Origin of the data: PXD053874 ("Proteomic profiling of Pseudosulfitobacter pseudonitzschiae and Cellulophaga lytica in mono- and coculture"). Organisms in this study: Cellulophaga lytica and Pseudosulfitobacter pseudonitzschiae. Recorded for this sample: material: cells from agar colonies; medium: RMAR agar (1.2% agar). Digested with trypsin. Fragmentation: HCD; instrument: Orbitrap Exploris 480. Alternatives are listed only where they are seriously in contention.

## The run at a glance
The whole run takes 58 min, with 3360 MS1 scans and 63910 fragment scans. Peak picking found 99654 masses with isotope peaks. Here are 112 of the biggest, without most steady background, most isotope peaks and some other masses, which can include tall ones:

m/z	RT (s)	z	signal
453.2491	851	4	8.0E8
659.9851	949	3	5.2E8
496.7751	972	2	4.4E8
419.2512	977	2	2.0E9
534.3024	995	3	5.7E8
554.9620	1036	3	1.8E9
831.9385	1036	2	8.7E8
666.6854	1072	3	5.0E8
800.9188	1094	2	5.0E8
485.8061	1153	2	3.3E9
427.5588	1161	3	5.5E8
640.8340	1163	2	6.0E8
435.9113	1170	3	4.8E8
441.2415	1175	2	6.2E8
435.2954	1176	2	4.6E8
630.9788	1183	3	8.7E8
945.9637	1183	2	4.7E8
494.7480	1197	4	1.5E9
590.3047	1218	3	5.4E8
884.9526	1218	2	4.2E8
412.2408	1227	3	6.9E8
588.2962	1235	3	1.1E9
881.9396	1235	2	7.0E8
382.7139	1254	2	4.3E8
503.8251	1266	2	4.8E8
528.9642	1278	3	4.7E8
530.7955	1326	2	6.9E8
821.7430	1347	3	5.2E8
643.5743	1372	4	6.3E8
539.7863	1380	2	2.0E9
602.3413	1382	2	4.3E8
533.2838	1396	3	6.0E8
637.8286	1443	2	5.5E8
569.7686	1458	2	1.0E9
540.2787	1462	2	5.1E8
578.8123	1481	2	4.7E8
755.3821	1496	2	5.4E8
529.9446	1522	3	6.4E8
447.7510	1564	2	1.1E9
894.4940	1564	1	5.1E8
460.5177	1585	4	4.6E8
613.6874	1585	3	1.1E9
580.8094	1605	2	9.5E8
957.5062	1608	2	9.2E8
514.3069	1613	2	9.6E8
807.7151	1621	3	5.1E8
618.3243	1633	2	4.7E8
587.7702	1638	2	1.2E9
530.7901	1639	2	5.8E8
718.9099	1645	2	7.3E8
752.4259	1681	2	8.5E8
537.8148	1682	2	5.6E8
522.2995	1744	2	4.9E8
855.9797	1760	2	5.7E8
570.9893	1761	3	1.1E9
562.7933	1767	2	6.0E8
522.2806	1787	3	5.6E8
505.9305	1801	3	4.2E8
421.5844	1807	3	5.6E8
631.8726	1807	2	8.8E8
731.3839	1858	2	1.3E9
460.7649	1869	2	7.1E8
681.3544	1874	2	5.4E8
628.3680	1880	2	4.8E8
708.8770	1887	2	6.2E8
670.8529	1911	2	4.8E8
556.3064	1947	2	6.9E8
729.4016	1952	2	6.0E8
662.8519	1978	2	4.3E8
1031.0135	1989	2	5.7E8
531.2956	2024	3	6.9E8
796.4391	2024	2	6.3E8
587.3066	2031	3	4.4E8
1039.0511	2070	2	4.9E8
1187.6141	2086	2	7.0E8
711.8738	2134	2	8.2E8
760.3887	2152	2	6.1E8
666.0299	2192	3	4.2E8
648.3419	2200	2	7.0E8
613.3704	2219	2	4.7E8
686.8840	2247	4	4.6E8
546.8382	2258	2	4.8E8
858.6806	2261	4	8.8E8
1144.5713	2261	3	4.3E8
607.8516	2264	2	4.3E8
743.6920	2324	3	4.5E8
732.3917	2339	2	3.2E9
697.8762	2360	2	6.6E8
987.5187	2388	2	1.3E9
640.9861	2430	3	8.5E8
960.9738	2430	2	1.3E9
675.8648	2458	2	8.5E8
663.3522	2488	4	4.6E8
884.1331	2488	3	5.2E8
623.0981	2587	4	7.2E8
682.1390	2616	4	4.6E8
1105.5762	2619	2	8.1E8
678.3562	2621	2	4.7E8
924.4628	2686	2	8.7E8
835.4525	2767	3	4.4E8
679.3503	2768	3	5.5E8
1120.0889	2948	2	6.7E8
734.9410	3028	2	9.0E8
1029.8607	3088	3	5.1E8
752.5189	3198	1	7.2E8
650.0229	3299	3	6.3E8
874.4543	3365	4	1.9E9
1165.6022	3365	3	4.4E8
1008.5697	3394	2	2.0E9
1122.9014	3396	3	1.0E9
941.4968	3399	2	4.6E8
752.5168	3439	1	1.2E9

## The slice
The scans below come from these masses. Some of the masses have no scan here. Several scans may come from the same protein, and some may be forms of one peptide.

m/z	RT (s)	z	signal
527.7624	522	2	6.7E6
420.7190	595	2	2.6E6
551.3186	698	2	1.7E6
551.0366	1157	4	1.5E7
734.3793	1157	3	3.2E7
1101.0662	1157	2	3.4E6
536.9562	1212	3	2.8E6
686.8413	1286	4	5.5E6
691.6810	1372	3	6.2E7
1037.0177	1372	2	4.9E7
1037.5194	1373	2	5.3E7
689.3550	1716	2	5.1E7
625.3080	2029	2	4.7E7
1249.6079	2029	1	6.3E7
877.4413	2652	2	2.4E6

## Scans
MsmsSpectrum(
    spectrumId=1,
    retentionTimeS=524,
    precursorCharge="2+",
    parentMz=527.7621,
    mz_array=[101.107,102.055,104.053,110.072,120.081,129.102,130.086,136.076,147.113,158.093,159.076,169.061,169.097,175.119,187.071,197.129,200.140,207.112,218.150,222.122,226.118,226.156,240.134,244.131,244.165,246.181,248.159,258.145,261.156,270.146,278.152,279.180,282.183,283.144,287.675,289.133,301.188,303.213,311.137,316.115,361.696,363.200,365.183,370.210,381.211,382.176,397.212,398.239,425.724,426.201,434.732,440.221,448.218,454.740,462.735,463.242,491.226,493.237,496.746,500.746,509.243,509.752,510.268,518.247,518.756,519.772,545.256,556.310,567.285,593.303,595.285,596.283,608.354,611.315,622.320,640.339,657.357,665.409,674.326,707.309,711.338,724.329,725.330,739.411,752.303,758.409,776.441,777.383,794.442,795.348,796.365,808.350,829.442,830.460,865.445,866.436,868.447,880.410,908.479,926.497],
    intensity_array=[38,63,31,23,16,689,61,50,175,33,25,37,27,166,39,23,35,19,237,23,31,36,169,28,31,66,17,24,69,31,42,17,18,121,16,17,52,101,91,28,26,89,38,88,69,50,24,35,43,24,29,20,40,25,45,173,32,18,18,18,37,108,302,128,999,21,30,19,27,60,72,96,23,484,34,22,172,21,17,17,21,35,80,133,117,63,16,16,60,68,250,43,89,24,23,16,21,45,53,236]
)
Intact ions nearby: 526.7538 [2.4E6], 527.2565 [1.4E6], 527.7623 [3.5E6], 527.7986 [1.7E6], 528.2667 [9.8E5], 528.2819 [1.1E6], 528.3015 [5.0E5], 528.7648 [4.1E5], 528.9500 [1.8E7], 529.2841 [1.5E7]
Putative peptide: EGEKTFSTR
How sure: 99%
Interpreted peaks: 518.76 is precursor-H2O 2+, 611.32 is y5, 510.27 is y4, 463.24 is y8 2+, 175.12 is y1, 739.41 is y6, 363.20 is y3, 370.21 is y6 2+, 102.06 is a1, 593.30 is y5-H2O, 880.41 is b8, 425.72 is y7-H2O 2+, 187.07 is b2, 101.11 is imm K, 169.06 is b2-H2O, 158.09 is y1-NH3, 545.26 is b5, 434.73 is y7 2+, 316.12 is b3, 361.70 is y6-NH3 2+, 159.08 is a2, 426.20 is b4-H2O, 868.45 is y7, 493.24 is y4-NH3, 120.08 is imm F
Another precursor seems to contribute: KPATPGLENK, 2+, precursor 527.80. Ions: 147.11 is y1, 226.16 is b2, 261.16 is y2, 398.24 is b4, 657.36 is y6, 758.41 is y7, 794.44 is b8, 829.44 is y8, 926.50 is y9

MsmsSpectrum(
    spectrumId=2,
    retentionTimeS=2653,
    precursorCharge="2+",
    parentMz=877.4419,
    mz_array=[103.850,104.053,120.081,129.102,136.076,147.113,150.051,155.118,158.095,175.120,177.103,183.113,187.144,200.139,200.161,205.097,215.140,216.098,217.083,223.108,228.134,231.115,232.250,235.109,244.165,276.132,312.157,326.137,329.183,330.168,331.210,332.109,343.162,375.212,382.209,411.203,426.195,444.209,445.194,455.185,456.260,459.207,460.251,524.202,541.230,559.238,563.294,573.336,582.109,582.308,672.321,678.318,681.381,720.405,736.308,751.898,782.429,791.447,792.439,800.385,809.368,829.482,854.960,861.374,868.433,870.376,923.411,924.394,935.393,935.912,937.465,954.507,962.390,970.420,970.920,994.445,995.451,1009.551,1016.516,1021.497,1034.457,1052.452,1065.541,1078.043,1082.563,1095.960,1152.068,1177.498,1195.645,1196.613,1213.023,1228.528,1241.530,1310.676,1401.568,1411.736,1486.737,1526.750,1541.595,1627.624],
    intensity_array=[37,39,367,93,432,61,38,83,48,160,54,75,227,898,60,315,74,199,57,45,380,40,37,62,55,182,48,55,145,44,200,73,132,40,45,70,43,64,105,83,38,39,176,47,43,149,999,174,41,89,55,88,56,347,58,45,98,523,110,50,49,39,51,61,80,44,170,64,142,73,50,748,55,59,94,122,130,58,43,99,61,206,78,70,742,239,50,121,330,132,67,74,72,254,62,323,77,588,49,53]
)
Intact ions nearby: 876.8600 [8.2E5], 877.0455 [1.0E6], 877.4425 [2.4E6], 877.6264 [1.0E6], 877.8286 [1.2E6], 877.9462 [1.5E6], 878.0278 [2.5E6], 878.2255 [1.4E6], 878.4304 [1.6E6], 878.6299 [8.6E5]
Putative peptide: NIDTDLQYAFLEGVR
How sure: 99%
Interpreted peaks: 200.14 is a2, 954.51 is y8, 1082.56 is y9, 1526.75 is y13, 791.45 is y7, 136.08 is imm Y, 228.13 is b2, 120.08 is imm F, 720.41 is y6, 1195.65 is y10, 1411.74 is y12, 1310.68 is y11, 331.21 is y3, 460.25 is y4, 573.34 is y5, 175.12 is y1, 559.24 is b5, 343.16 is b3, 445.19 is int. IDTD, 868.43 is precursor-H2O 2+, 1065.54 is y9-NH3, 332.11 is int. DTD, 444.21 is b4, 235.11 is int. YA, 217.08 is int. DT, 326.14 is b3-NH3, 672.32 is b6, 800.39 is b7, 312.16 is int. IDT-H2O, 158.10 is y1-NH3, 330.17 is int. IDT, 541.23 is b5-H2O, 426.20 is b4-H2O

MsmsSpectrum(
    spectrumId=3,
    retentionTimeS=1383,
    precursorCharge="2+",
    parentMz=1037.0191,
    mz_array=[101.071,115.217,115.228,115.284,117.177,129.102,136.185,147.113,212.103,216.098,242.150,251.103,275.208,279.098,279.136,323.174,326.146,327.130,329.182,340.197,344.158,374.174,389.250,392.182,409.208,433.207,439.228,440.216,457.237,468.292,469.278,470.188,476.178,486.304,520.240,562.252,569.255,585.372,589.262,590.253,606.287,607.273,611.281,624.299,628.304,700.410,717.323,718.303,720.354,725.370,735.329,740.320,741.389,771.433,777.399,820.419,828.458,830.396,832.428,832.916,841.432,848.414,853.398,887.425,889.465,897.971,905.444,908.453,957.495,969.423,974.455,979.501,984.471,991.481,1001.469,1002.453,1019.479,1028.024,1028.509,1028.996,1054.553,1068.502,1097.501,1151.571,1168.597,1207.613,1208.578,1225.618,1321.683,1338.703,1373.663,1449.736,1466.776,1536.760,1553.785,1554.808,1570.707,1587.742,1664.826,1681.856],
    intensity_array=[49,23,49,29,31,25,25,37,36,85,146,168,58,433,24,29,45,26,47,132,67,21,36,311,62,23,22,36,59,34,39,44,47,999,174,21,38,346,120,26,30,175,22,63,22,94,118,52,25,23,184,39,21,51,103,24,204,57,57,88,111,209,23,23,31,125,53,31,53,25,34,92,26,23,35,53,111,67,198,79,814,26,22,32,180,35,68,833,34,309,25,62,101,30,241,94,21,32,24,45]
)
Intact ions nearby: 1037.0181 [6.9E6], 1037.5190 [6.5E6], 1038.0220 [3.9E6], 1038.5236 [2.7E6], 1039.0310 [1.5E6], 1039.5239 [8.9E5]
Putative peptide: DYLQSQIGNPEGADVPNKK
How sure: 99%
Interpreted peaks: 486.30 is y4, 1225.62 is y12, 1054.55 is y10, 279.10 is b2, 585.37 is y5, 392.18 is b3, 1338.70 is y13, 1553.79 is y15, 848.41 is b7, 828.46 is y8, 1028.51 is precursor-NH3 2+, 735.33 is b6, 1168.60 is y11, 607.27 is b5, 520.24 is b4, 251.10 is a2, 242.15 is int. LQ, 340.20 is int. PNK, 897.97 is y17 2+, 589.26 is b5-H2O, 717.32 is b6-H2O, 841.43 is y16 2+, 1019.48 is b9, 777.40 is y15 2+, 979.50 is y18 2+, 832.92 is y16-NH3 2+, 216.10 is int. QS, 344.16 is int. QSQ, 1449.74 is y14-NH3, 457.24 is int. LQSQ, 275.21 is y2, 830.40 is b7-H2O, 832.43 is y16-H2O 2+, 1002.45 is b9-NH3, 905.44 is b8, 957.50 is y9, 718.30 is b6-NH3, 771.43 is y7, 101.07 is imm Q, 329.18 is int. LQS, 326.15 is int. QSQ-H2O, 1681.86 is y16, 470.19 is int. PEGAD, 469.28 is y4-NH3, 569.26 is int. PEGADV, 147.11 is y1, 212.10 is int. NP, 389.25 is y3, 1001.47 is b9-H2O, 1207.61 is y12-H2O, 1321.68 is y13-NH3, 468.29 is y4-H2O, 1151.57 is y11-NH3, 1587.74 is b15, 889.47 is y17-NH3 2+, 1536.76 is y15-NH3, 129.10 is y1-H2O, 820.42 is a7, 1664.83 is y16-NH3, 887.43 is b8-H2O, 991.48 is a9, 725.37 is y14-NH3 2+, 374.17 is b3-H2O, 1570.71 is b15-NH3

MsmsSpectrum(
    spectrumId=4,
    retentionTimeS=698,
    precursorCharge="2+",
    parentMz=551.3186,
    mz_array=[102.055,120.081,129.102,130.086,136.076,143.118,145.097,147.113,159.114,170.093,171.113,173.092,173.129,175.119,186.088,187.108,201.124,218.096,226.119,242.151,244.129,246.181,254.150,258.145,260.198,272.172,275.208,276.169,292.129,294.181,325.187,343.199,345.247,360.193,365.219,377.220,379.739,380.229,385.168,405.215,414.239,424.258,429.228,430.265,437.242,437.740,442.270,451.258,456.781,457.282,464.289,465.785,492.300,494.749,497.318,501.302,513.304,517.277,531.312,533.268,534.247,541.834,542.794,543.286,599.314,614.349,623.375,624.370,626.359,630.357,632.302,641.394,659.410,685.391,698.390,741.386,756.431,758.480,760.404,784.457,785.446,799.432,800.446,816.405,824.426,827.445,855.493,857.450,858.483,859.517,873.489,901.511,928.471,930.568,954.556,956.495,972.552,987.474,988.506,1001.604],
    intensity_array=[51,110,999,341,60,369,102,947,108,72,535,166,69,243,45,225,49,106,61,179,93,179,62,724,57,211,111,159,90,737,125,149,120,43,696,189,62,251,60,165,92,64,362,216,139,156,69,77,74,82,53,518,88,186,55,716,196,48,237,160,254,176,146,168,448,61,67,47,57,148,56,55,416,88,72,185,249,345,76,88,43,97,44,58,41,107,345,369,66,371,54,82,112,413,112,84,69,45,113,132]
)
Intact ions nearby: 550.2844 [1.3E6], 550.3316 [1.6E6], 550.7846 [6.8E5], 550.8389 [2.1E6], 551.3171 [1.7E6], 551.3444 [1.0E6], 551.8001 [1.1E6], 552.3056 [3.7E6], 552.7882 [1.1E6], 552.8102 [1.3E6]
Putative peptide: not identified

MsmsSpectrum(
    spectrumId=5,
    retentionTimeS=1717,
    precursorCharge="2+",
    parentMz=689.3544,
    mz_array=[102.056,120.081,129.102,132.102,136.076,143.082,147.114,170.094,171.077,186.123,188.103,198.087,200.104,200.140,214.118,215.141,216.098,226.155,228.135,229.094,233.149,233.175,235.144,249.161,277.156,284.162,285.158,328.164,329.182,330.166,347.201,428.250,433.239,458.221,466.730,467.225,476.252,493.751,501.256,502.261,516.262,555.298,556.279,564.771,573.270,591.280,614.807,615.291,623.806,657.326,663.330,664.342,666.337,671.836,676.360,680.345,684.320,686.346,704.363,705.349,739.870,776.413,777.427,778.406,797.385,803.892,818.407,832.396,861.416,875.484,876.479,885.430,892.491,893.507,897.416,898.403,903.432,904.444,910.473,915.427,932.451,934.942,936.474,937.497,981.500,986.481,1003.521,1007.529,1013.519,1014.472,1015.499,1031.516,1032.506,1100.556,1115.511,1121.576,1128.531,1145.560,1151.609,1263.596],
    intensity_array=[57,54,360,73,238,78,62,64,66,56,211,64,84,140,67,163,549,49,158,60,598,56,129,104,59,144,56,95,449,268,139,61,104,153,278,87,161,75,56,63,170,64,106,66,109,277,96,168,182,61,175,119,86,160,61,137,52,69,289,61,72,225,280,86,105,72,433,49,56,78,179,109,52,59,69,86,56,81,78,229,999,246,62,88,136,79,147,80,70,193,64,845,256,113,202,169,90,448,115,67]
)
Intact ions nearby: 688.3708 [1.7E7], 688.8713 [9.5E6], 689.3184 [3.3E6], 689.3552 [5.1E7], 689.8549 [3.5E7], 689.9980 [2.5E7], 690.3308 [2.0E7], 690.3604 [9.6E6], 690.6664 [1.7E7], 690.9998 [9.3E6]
Putative peptide: KAFEDLNNVNTL
How sure: 70%
Other contenders: KAEFDLNNVNTL (prob. 30%)
Interpreted peaks for the first candidate: 932.45 is b8, 1031.52 is b9, 233.15 is y2, 216.10 is int. NT, 329.18 is y3-H2O, 1145.56 is b10, 818.41 is b7, 704.36 is b6, 466.73 is b8 2+, 591.28 is b5, 330.17 is y3-NH3, 915.43 is b8-NH3, 188.10 is int. NT-CO, 623.81 is b11 2+, 516.26 is b9 2+, 615.29 is b11-NH3 2+, 215.14 is y2-H2O, 476.25 is b4, 228.14 is int. LN, 1003.52 is a9, 200.14 is b2, 680.35 is precursor-H2O 2+, 573.27 is b5-H2O, 885.43 is y8-NH3, 614.81 is b11-H2O 2+, 328.16 is int. NNV, 1128.53 is b10-NH3, 132.10 is y1, 686.35 is b6-H2O, 214.12 is int. NV, 564.77 is b10-NH3 2+, 198.09 is int. NT-H2O, 428.25 is y4-H2O, 657.33 is y6-NH3, 229.09 is int. NN, 102.06 is imm E, 186.12 is int. NV-CO, 120.08 is imm F

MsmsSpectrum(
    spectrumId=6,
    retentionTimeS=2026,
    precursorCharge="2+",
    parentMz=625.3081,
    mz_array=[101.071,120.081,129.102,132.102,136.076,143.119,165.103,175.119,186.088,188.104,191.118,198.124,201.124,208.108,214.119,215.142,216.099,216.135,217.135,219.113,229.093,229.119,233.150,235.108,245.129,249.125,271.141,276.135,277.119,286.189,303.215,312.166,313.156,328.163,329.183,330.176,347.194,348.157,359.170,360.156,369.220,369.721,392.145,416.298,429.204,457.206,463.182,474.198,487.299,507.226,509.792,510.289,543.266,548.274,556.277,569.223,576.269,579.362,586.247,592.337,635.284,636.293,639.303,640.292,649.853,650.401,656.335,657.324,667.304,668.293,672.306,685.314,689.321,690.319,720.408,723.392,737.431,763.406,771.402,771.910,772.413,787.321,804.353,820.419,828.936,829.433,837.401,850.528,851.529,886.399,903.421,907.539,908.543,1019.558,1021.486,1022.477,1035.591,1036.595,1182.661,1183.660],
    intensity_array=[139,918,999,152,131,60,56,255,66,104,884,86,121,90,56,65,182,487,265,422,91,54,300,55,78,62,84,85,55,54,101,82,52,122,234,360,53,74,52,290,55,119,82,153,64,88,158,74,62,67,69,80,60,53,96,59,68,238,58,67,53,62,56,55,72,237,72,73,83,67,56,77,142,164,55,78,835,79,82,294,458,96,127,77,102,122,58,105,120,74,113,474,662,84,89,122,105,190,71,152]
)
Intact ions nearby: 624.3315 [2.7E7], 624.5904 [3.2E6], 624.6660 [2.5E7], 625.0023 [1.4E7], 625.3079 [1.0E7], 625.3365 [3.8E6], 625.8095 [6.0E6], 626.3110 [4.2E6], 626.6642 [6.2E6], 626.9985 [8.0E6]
Putative peptide: AFEDLNNVNTL
How sure: 99%
Interpreted peaks: 120.08 is imm F, 191.12 is a2, 219.11 is b2, 233.15 is y2, 329.18 is y3-H2O, 690.32 is b6, 463.18 is b4, 132.10 is y1, 804.35 is b7, 328.16 is int. NNV, 903.42 is b8, 787.32 is b7-NH3, 457.21 is int. DLNN, 392.15 is int. FED, 886.40 is b8-NH3, 348.16 is b3, 657.32 is y6-NH3, 656.34 is y6-H2O, 576.27 is b5, 215.14 is y2-H2O, 672.31 is b6-H2O, 548.27 is a5, 347.19 is y3
Another precursor seems to contribute: SKNPFDFQGISAYIKR, 3+, precursor 624.33. Ions: 175.12 is y1, 216.14 is b2, 303.22 is y2, 330.18 is b3, 416.30 is y3, 579.36 is y4, 650.40 is y5, 689.32 is b6, 737.43 is y6, 907.54 is y8, 1035.59 is y9, 1182.66 is y10

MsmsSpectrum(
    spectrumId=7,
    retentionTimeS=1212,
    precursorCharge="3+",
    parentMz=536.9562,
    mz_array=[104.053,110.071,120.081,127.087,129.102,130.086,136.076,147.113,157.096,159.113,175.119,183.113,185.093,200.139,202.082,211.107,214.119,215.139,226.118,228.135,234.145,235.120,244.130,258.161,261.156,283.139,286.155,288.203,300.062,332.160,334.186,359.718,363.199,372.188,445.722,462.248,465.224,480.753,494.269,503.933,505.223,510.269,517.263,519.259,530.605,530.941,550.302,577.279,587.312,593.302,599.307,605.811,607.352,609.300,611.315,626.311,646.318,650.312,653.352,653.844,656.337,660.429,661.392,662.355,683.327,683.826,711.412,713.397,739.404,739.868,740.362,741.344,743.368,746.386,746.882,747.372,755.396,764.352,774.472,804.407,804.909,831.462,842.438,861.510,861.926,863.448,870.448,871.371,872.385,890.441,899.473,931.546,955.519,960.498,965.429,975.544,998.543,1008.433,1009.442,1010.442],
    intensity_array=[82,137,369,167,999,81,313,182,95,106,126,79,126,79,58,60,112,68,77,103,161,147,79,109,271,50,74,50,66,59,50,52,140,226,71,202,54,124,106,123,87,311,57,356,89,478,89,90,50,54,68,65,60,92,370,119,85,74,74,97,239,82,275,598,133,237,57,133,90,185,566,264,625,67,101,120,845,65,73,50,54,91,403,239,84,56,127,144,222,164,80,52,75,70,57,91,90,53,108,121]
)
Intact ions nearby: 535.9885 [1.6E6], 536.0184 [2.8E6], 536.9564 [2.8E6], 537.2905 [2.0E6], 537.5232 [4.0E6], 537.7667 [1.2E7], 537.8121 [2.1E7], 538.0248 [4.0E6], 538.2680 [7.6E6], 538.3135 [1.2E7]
Compared with scan 1, this peptide measures about 554.34 Da heavier. Shared peaks include scan 1's y1, y3, y4, y5 and y6. Shifted by that mass: scan 1's b3 to 870.45 (b7 here).
Putative peptide: VWLREGEKTFSTR
How sure: 99%
Interpreted peaks: 755.40 is y12 2+, 662.36 is y11 2+, 611.32 is y5, 120.08 is imm F, 510.27 is y4, 363.20 is y3, 870.45 is b7, 175.12 is y1, 503.93 is y12 3+, 258.16 is a2, 746.88 is y12-NH3 2+, 653.84 is y11-NH3 2+, 998.54 is b8, 739.40 is y6, 550.30 is b9 2+, 286.16 is b2, 653.35 is y11-H2O 2+, 746.39 is y12-H2O 2+, 605.81 is y10 2+, 593.30 is y5-H2O, 334.19 is b5-NH3 2+
Another precursor seems to contribute: INPHVMAGGNSNISVGHIDSK, 4+, precursor 537.52. Ions: 147.11 is y1, 228.14 is b2, 234.15 is y2, 462.25 is b4, 656.34 is y6, 842.44 is y8, 955.52 is y9

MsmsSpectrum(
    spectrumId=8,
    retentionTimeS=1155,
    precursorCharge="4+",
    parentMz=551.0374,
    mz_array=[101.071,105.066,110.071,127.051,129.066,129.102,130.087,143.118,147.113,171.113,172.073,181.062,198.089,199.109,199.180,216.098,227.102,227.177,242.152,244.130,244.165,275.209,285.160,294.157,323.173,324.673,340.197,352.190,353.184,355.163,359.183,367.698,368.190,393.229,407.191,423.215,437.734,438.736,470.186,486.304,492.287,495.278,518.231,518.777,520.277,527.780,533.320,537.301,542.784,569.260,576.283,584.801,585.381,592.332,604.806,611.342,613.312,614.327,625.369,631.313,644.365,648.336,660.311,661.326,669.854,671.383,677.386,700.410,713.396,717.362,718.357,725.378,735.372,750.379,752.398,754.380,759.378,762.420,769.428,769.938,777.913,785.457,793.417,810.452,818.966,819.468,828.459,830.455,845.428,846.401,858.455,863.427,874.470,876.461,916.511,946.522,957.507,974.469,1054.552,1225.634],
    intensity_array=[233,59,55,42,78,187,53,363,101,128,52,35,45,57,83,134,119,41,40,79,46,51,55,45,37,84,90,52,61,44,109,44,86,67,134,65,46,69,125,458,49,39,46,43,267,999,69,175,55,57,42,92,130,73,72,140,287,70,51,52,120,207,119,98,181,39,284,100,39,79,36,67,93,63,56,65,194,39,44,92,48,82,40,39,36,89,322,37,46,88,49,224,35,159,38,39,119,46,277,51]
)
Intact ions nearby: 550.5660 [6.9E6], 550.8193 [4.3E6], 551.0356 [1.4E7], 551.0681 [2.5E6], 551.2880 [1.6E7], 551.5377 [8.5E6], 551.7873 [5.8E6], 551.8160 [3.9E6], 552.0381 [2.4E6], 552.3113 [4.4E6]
Against scan 3, the neutral mass is about 128.10 Da heavier. Recurring here: scan 3's y1, y2, y4, y5, y8, y9, y10 and y12. Shifted by that mass: that scan's b2 to 407.19 (b3 here), b3 to 520.28 (b4 here), b4 to 648.34 (b5 here), b5 to 735.37 (b6 here), b6 to 863.43 (b7 here).
Putative peptide: KDYLQSQIGNPEGADVPNKK
How sure: 99%
Interpreted peaks: 527.78 is y10 2+, 486.30 is y4, 143.12 is int. IG-CO, 828.46 is y8, 613.31 is y12 2+, 1054.55 is y10, 520.28 is b4, 101.07 is imm Q, 863.43 is b7, 648.34 is b5, 129.10 is y1-H2O, 669.85 is y13 2+, 407.19 is b3, 216.10 is int. QS, 585.38 is y5, 171.11 is int. IG, 470.19 is int. PEGAD, 957.51 is y9, 227.10 is b2-NH3, 359.18 is b6-H2O 2+, 147.11 is y1, 700.41 is y6, 735.37 is b6, 584.80 is y11 2+, 340.20 is int. PNK, 846.40 is b7-NH3, 368.19 is b6 2+, 324.67 is b5 2+, 717.36 is b6-H2O, 244.13 is b2, 129.07 is int. GA, 604.81 is y12-NH3 2+, 725.38 is y14-NH3 2+, 423.22 is b7-H2O 2+, 569.26 is int. PEGADV, 130.09 is y1-NH3, 352.19 is y10 3+, 631.31 is b5-NH3, 172.07 is int. GN, 1225.63 is y12, 275.21 is y2, 845.43 is b7-H2O, 198.09 is int. QS-H2O, 355.16 is int. PEGA, 518.78 is y10-H2O 2+, 576.28 is y11-NH3 2+, 242.15 is int. LQ, 810.45 is y8-H2O

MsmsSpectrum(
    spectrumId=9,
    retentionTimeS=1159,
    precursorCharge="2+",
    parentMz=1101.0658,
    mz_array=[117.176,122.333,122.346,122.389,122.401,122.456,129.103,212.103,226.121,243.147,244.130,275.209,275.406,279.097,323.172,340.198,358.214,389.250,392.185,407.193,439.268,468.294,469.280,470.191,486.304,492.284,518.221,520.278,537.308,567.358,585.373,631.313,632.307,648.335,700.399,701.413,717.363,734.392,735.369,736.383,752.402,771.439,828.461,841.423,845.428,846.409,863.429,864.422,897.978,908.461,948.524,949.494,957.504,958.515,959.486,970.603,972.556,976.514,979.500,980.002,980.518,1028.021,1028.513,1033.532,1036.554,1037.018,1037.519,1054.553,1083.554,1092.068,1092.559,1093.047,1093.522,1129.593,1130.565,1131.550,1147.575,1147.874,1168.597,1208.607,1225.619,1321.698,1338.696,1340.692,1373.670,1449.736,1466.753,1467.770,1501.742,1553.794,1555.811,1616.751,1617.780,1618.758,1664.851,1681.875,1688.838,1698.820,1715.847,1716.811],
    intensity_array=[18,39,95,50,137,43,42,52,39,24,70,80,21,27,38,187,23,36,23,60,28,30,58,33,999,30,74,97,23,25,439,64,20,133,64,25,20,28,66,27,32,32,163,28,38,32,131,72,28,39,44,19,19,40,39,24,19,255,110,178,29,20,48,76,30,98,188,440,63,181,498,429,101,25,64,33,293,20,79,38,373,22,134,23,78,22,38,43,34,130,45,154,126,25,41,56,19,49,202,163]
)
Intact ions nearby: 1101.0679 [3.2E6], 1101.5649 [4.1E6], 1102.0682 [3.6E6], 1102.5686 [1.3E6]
Same neutral mass as scan 8, at another charge and at about the same time. Shared peaks include that scan's y2, y4, y5, y6, y8, y9, y10 and y12.
Putative peptide: KDYLQSQIGNPEGADVPNKK
How sure: 99%
Interpreted peaks: 486.30 is y4, 1092.56 is precursor-NH3 2+, 1054.55 is y10, 585.37 is y5, 1225.62 is y12, 1147.58 is b10, 976.51 is b8, 1715.85 is b16, 1037.52 is y10-NH3, 340.20 is int. PNK, 1092.07 is precursor-H2O 2+, 980.00 is y18 2+ M+1, 828.46 is y8, 1616.75 is b15, 1338.70 is y13, 648.34 is b5, 863.43 is b7, 1553.79 is y15, 979.50 is y18 2+, 1037.02 is y19 2+, 520.28 is b4, 275.21 is y2, 1168.60 is y11, 1373.67 is b12, 1033.53 is b9, 244.13 is b2, 735.37 is b6, 700.40 is y6, 631.31 is b5-NH3, 407.19 is b3, 469.28 is y4-NH3, 1681.88 is y16, 212.10 is int. NP, 1698.82 is b16-NH3, 1028.51 is y19-NH3 2+, 129.10 is y1-H2O, 959.49 is b8-NH3, 226.12 is b2-H2O, 1466.75 is y14, 845.43 is b7-H2O, 1208.61 is y12-NH3, 389.25 is y3, 1501.74 is b14, 470.19 is int. PEGAD, 771.44 is y7, 846.41 is b7-NH3, 468.29 is y4-H2O, 492.28 is a4, 1036.55 is y10-H2O, 841.42 is y16 2+, 439.27 is int. VPNK, 897.98 is y17 2+, 279.10 is int. DY, 243.15 is int. NK, 392.19 is int. DYL, 1449.74 is y14-NH3, 717.36 is b6-H2O, 1028.02 is b19 2+, 957.50 is y9

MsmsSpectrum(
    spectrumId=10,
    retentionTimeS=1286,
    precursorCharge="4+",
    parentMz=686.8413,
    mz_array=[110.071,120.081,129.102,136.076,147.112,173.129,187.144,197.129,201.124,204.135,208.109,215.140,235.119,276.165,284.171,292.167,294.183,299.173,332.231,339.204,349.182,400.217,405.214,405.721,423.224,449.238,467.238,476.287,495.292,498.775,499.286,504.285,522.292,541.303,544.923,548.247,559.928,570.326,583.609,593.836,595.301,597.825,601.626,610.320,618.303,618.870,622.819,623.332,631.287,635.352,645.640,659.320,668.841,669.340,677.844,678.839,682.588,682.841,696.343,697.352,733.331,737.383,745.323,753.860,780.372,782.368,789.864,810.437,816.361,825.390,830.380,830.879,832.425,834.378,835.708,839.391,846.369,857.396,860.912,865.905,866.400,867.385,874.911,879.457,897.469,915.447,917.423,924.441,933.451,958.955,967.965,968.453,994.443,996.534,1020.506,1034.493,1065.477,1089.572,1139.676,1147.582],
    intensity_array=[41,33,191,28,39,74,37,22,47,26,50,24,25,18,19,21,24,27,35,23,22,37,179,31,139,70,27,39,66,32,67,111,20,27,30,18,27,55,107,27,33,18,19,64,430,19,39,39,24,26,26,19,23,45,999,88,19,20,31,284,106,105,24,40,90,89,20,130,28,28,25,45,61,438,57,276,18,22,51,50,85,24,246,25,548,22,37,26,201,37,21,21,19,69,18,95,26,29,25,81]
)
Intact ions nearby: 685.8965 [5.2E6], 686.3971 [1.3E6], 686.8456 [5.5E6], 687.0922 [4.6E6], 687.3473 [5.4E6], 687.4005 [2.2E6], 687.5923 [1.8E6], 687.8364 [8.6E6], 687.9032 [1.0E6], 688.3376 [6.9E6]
Putative peptide: unidentified
Several fragments fit a peptide of similar m/z: QPLTVTDPNMTR, 2+, precursor 686.85. Ions: 276.17 is y2, 339.20 is b3, 618.30 is y5, 733.33 is y6, 834.38 is y7, 933.45 is y8, 1034.49 is y9, 1147.58 is y10

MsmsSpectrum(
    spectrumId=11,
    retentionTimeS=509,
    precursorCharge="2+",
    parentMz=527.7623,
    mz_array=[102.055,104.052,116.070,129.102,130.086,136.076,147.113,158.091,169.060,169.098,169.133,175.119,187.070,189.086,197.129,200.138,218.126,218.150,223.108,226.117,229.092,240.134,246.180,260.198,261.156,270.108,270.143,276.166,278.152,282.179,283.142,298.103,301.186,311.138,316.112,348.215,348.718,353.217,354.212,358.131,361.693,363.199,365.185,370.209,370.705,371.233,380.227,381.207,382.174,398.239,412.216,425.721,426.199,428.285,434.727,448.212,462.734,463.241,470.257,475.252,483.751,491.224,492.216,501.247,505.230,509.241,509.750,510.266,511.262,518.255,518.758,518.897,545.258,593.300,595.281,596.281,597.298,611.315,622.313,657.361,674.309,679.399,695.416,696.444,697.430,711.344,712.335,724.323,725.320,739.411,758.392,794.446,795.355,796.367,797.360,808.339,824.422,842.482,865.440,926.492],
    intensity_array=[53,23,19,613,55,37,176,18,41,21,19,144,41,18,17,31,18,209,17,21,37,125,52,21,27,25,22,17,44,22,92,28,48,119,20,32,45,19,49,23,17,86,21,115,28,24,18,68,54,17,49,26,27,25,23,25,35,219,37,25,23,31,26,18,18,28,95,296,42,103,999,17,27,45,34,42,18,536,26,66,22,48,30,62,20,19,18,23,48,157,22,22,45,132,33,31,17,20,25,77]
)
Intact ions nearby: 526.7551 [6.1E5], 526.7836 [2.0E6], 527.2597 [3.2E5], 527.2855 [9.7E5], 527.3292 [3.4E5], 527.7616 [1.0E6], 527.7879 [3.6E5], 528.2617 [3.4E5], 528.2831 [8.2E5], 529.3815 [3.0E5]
The same precursor as scan 1 and at about the same time. Shared peaks include that scan's y1, y3, y4, y5, y6, y6 2+, y7 2+ and y8 2+.
Putative peptide: EGEKTFSTR
How sure: 99%
Interpreted peaks: 518.76 is precursor-H2O 2+, 611.32 is y5, 510.27 is y4, 463.24 is y8 2+, 739.41 is y6, 175.12 is y1, 370.21 is y6 2+, 363.20 is y3, 102.06 is a1, 593.30 is y5-H2O, 187.07 is b2, 169.06 is b2-H2O, 298.10 is b3-H2O, 545.26 is b5, 426.20 is b4-H2O, 425.72 is y7-H2O 2+, 434.73 is y7 2+, 674.31 is b6-H2O, 316.11 is b3, 189.09 is int. ST, 158.09 is y1-NH3, 361.69 is y6-NH3 2+, 276.17 is y2
Another precursor seems to contribute: KPATPGLENK, 2+, precursor 527.80. Ions: 147.11 is y1, 261.16 is y2, 398.24 is b4, 657.36 is y6, 794.45 is b8, 926.49 is y9

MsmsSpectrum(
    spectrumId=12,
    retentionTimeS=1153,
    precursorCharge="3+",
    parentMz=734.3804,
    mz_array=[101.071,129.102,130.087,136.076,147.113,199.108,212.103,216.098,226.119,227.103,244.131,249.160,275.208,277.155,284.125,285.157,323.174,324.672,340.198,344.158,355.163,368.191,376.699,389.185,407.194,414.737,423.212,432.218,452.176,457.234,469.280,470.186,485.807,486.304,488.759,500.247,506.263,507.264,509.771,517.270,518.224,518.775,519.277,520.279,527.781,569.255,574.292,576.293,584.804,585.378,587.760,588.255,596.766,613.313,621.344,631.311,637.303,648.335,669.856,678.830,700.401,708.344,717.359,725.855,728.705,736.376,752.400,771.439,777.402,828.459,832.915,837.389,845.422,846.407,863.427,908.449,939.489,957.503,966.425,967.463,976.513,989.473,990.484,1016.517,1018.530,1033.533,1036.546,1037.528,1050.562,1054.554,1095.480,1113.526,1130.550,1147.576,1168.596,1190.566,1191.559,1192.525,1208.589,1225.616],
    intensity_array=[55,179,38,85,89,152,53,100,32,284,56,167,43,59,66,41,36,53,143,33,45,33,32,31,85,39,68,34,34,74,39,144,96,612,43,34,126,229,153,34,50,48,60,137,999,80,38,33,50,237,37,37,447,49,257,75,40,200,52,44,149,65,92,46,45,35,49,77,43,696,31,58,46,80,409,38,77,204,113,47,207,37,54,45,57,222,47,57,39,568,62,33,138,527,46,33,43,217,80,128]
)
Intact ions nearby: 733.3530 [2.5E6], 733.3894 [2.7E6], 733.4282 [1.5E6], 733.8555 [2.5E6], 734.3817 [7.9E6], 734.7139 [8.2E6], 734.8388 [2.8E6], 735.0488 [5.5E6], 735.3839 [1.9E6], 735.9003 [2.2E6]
The same neutral mass as scan 8, in a different charge state and at about the same time. Recurring here: that scan's y8, y9, y10, y10 2+, y11 2+, y12, y12 2+ and y13 2+.
Putative peptide: KDYLQSQIGNPEGADVPNKK
How sure: 99%
Interpreted peaks: 527.78 is y10 2+, 828.46 is y8, 486.30 is y4, 1054.55 is y10, 1147.58 is b10, 863.43 is b7, 227.10 is b2-NH3, 585.38 is y5, 1033.53 is b9, 976.51 is b8, 957.50 is y9, 648.34 is b5, 129.10 is y1-H2O, 249.16 is int. YL-CO, 700.40 is y6, 470.19 is int. PEGAD, 340.20 is int. PNK, 1130.55 is b10-NH3, 520.28 is b4, 1225.62 is y12, 216.10 is int. QS, 717.36 is b6-H2O, 147.11 is y1, 136.08 is imm Y, 407.19 is b3, 569.26 is int. PEGADV, 1208.59 is y12-NH3, 846.41 is b7-NH3, 939.49 is y9-H2O, 771.44 is y7, 631.31 is b5-NH3, 423.21 is b7-H2O 2+, 284.13 is int. PEG, 519.28 is y10-H2O 2+ M+1, 277.16 is int. YL, 1037.53 is y10-NH3, 244.13 is b2, 101.07 is imm Q, 324.67 is b5 2+, 212.10 is int. NP, 669.86 is y13 2+, 584.80 is y11 2+, 613.31 is y12 2+, 518.78 is y10-H2O 2+, 1036.55 is y10-H2O, 1168.60 is y11, 845.42 is b7-H2O, 728.71 is precursor-NH3 3+, 355.16 is int. PEGA, 678.83 is b12-NH3 2+, 777.40 is y15 2+, 488.76 is b8 2+, 275.21 is y2, 285.16 is int. IGN, 469.28 is y4-NH3, 414.74 is y8 2+, 130.09 is y1-NH3, 574.29 is b10 2+, 517.27 is b9 2+, 432.22 is b7 2+, 368.19 is b6 2+, 576.29 is y11-NH3 2+, 344.16 is int. QSQ, 226.12 is b2-H2O, 832.92 is y16-NH3 2+, 389.19 is b3-H2O

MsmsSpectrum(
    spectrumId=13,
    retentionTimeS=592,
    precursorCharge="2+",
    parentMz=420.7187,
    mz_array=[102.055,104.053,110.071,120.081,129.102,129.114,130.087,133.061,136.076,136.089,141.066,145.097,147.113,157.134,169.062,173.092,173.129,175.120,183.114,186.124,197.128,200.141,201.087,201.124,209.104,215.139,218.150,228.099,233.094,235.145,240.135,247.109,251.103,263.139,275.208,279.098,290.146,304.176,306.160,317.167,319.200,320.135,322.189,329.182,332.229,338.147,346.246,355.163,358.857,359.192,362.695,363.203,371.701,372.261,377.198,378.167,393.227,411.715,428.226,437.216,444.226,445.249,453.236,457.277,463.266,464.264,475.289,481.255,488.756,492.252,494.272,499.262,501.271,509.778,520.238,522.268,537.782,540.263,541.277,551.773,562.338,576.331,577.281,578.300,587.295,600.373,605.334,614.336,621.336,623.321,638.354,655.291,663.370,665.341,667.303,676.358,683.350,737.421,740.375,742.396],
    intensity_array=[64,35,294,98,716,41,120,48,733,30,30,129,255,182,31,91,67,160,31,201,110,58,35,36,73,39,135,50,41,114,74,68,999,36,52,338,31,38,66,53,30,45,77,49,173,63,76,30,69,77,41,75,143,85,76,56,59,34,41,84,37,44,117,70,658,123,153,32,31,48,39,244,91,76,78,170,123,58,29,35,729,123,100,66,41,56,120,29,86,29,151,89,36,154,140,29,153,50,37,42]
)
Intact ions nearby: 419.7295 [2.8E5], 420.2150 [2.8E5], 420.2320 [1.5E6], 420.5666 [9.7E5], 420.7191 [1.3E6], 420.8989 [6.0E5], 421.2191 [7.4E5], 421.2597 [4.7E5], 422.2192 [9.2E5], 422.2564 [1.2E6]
Putative peptide: DYVMGKK
How sure: 90%
Interpreted peaks: 251.10 is a2, 136.08 is imm Y, 562.34 is y5, 129.10 is y1-H2O, 463.27 is y4, 279.10 is b2, 147.11 is y1, 332.23 is y3, 130.09 is y1-NH3, 363.20 is y6 2+, 378.17 is b3, 317.17 is int. MGK, 275.21 is y2, 104.05 is imm M, 411.72 is precursor-H2O 2+
Another precursor seems to contribute: AIHAEVYEKAK, 3+, precursor 420.23. Ions: 218.15 is y2, 322.19 is b3, 346.25 is y3, 393.23 is b4, 475.29 is y4, 522.27 is b5, 621.34 is b6, 638.35 is y5, 737.42 is y6

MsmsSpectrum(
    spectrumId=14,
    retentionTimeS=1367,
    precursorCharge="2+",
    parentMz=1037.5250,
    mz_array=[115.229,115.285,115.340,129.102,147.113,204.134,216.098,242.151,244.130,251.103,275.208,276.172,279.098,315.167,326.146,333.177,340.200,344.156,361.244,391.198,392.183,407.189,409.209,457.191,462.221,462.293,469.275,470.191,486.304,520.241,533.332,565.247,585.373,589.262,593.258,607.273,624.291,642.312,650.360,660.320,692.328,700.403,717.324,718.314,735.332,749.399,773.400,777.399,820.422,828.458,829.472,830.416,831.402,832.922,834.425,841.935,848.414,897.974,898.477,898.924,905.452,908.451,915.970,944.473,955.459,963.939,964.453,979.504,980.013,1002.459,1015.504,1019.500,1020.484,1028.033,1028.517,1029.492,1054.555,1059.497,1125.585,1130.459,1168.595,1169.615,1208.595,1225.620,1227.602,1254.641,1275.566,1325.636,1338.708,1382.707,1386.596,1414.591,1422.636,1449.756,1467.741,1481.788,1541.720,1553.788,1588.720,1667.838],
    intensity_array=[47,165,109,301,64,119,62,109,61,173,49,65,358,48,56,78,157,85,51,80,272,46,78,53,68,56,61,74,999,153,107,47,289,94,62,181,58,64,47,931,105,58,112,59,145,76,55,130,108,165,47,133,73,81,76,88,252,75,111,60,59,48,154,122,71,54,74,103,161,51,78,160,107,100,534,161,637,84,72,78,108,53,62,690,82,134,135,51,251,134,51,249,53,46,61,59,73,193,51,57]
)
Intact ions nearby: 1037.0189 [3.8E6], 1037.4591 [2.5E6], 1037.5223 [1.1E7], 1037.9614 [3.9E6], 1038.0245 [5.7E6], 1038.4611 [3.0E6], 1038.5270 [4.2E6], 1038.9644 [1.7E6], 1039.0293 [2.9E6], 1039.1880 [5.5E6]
Putative peptide: DYLQSQIGNPEGADVPNKK picked at isotope +1
How sure: 99%
Interpreted peaks: 486.30 is y4, 1225.62 is y12, 1054.56 is y10, 279.10 is b2, 129.10 is y1-H2O, 585.37 is y5, 392.18 is b3, 848.41 is b7, 1338.71 is y13, 1553.79 is y15, 607.27 is b5, 251.10 is a2, 828.46 is y8, 980.01 is y18 2+ M+1, 340.20 is int. PNK, 520.24 is b4, 735.33 is b6, 777.40 is y15 2+, 717.32 is b6-H2O, 898.48 is y17 2+ M+1, 242.15 is int. LQ, 1168.60 is y11, 820.42 is a7, 979.50 is y18 2+, 589.26 is b5-H2O, 344.16 is int. QSQ, 832.92 is y16-NH3 2+, 897.97 is y17 2+, 470.19 is int. PEGAD, 955.46 is b18-NH3 2+, 147.11 is y1, 216.10 is int. QS, 1208.60 is y12-NH3, 469.28 is y4-NH3, 700.40 is y6, 326.15 is int. QSQ-H2O, 1002.46 is b9-NH3, 275.21 is y2

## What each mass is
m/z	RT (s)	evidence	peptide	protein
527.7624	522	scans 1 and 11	EGEKTFSTR	Fructose-bisphosphate aldolase (F0RB83)
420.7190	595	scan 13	DYVMGKK	Fructose-bisphosphate aldolase (F0RB83)
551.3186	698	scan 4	unassigned	-
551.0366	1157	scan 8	KDYLQSQIGNPEGADVPNKK	Fructose-bisphosphate aldolase (F0RB83)
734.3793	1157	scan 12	KDYLQSQIGNPEGADVPNKK	Fructose-bisphosphate aldolase (F0RB83)
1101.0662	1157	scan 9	KDYLQSQIGNPEGADVPNKK	Fructose-bisphosphate aldolase (F0RB83)
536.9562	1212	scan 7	VWLREGEKTFSTR	Fructose-bisphosphate aldolase (F0RB83)
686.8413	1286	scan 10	unassigned	-
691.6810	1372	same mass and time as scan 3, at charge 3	DYLQSQIGNPEGADVPNKK	Fructose-bisphosphate aldolase (F0RB83)
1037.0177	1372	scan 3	DYLQSQIGNPEGADVPNKK	Fructose-bisphosphate aldolase (F0RB83)
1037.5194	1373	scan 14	DYLQSQIGNPEGADVPNKK picked at isotope +1	Fructose-bisphosphate aldolase (F0RB83)
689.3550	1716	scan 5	KAFEDLNNVNTL (uncertain)	Fructose-bisphosphate aldolase (F0RB83), if the peptide is right
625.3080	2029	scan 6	AFEDLNNVNTL	Fructose-bisphosphate aldolase (F0RB83)
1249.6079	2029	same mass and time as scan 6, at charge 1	AFEDLNNVNTL	Fructose-bisphosphate aldolase (F0RB83)
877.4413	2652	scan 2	NIDTDLQYAFLEGVR	Fructose-bisphosphate aldolase (F0RB83)

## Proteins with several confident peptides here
- Scans 1, 2, 3, 6, 7, 8, 9, 11, 12, 13 and 14: 7 peptides of Fructose-bisphosphate aldolase (Celly_0650, F0RB83). These scans cover residues 283-323, 329-341 and 345-355 of its 355 residues. Scan 5 may belong here too.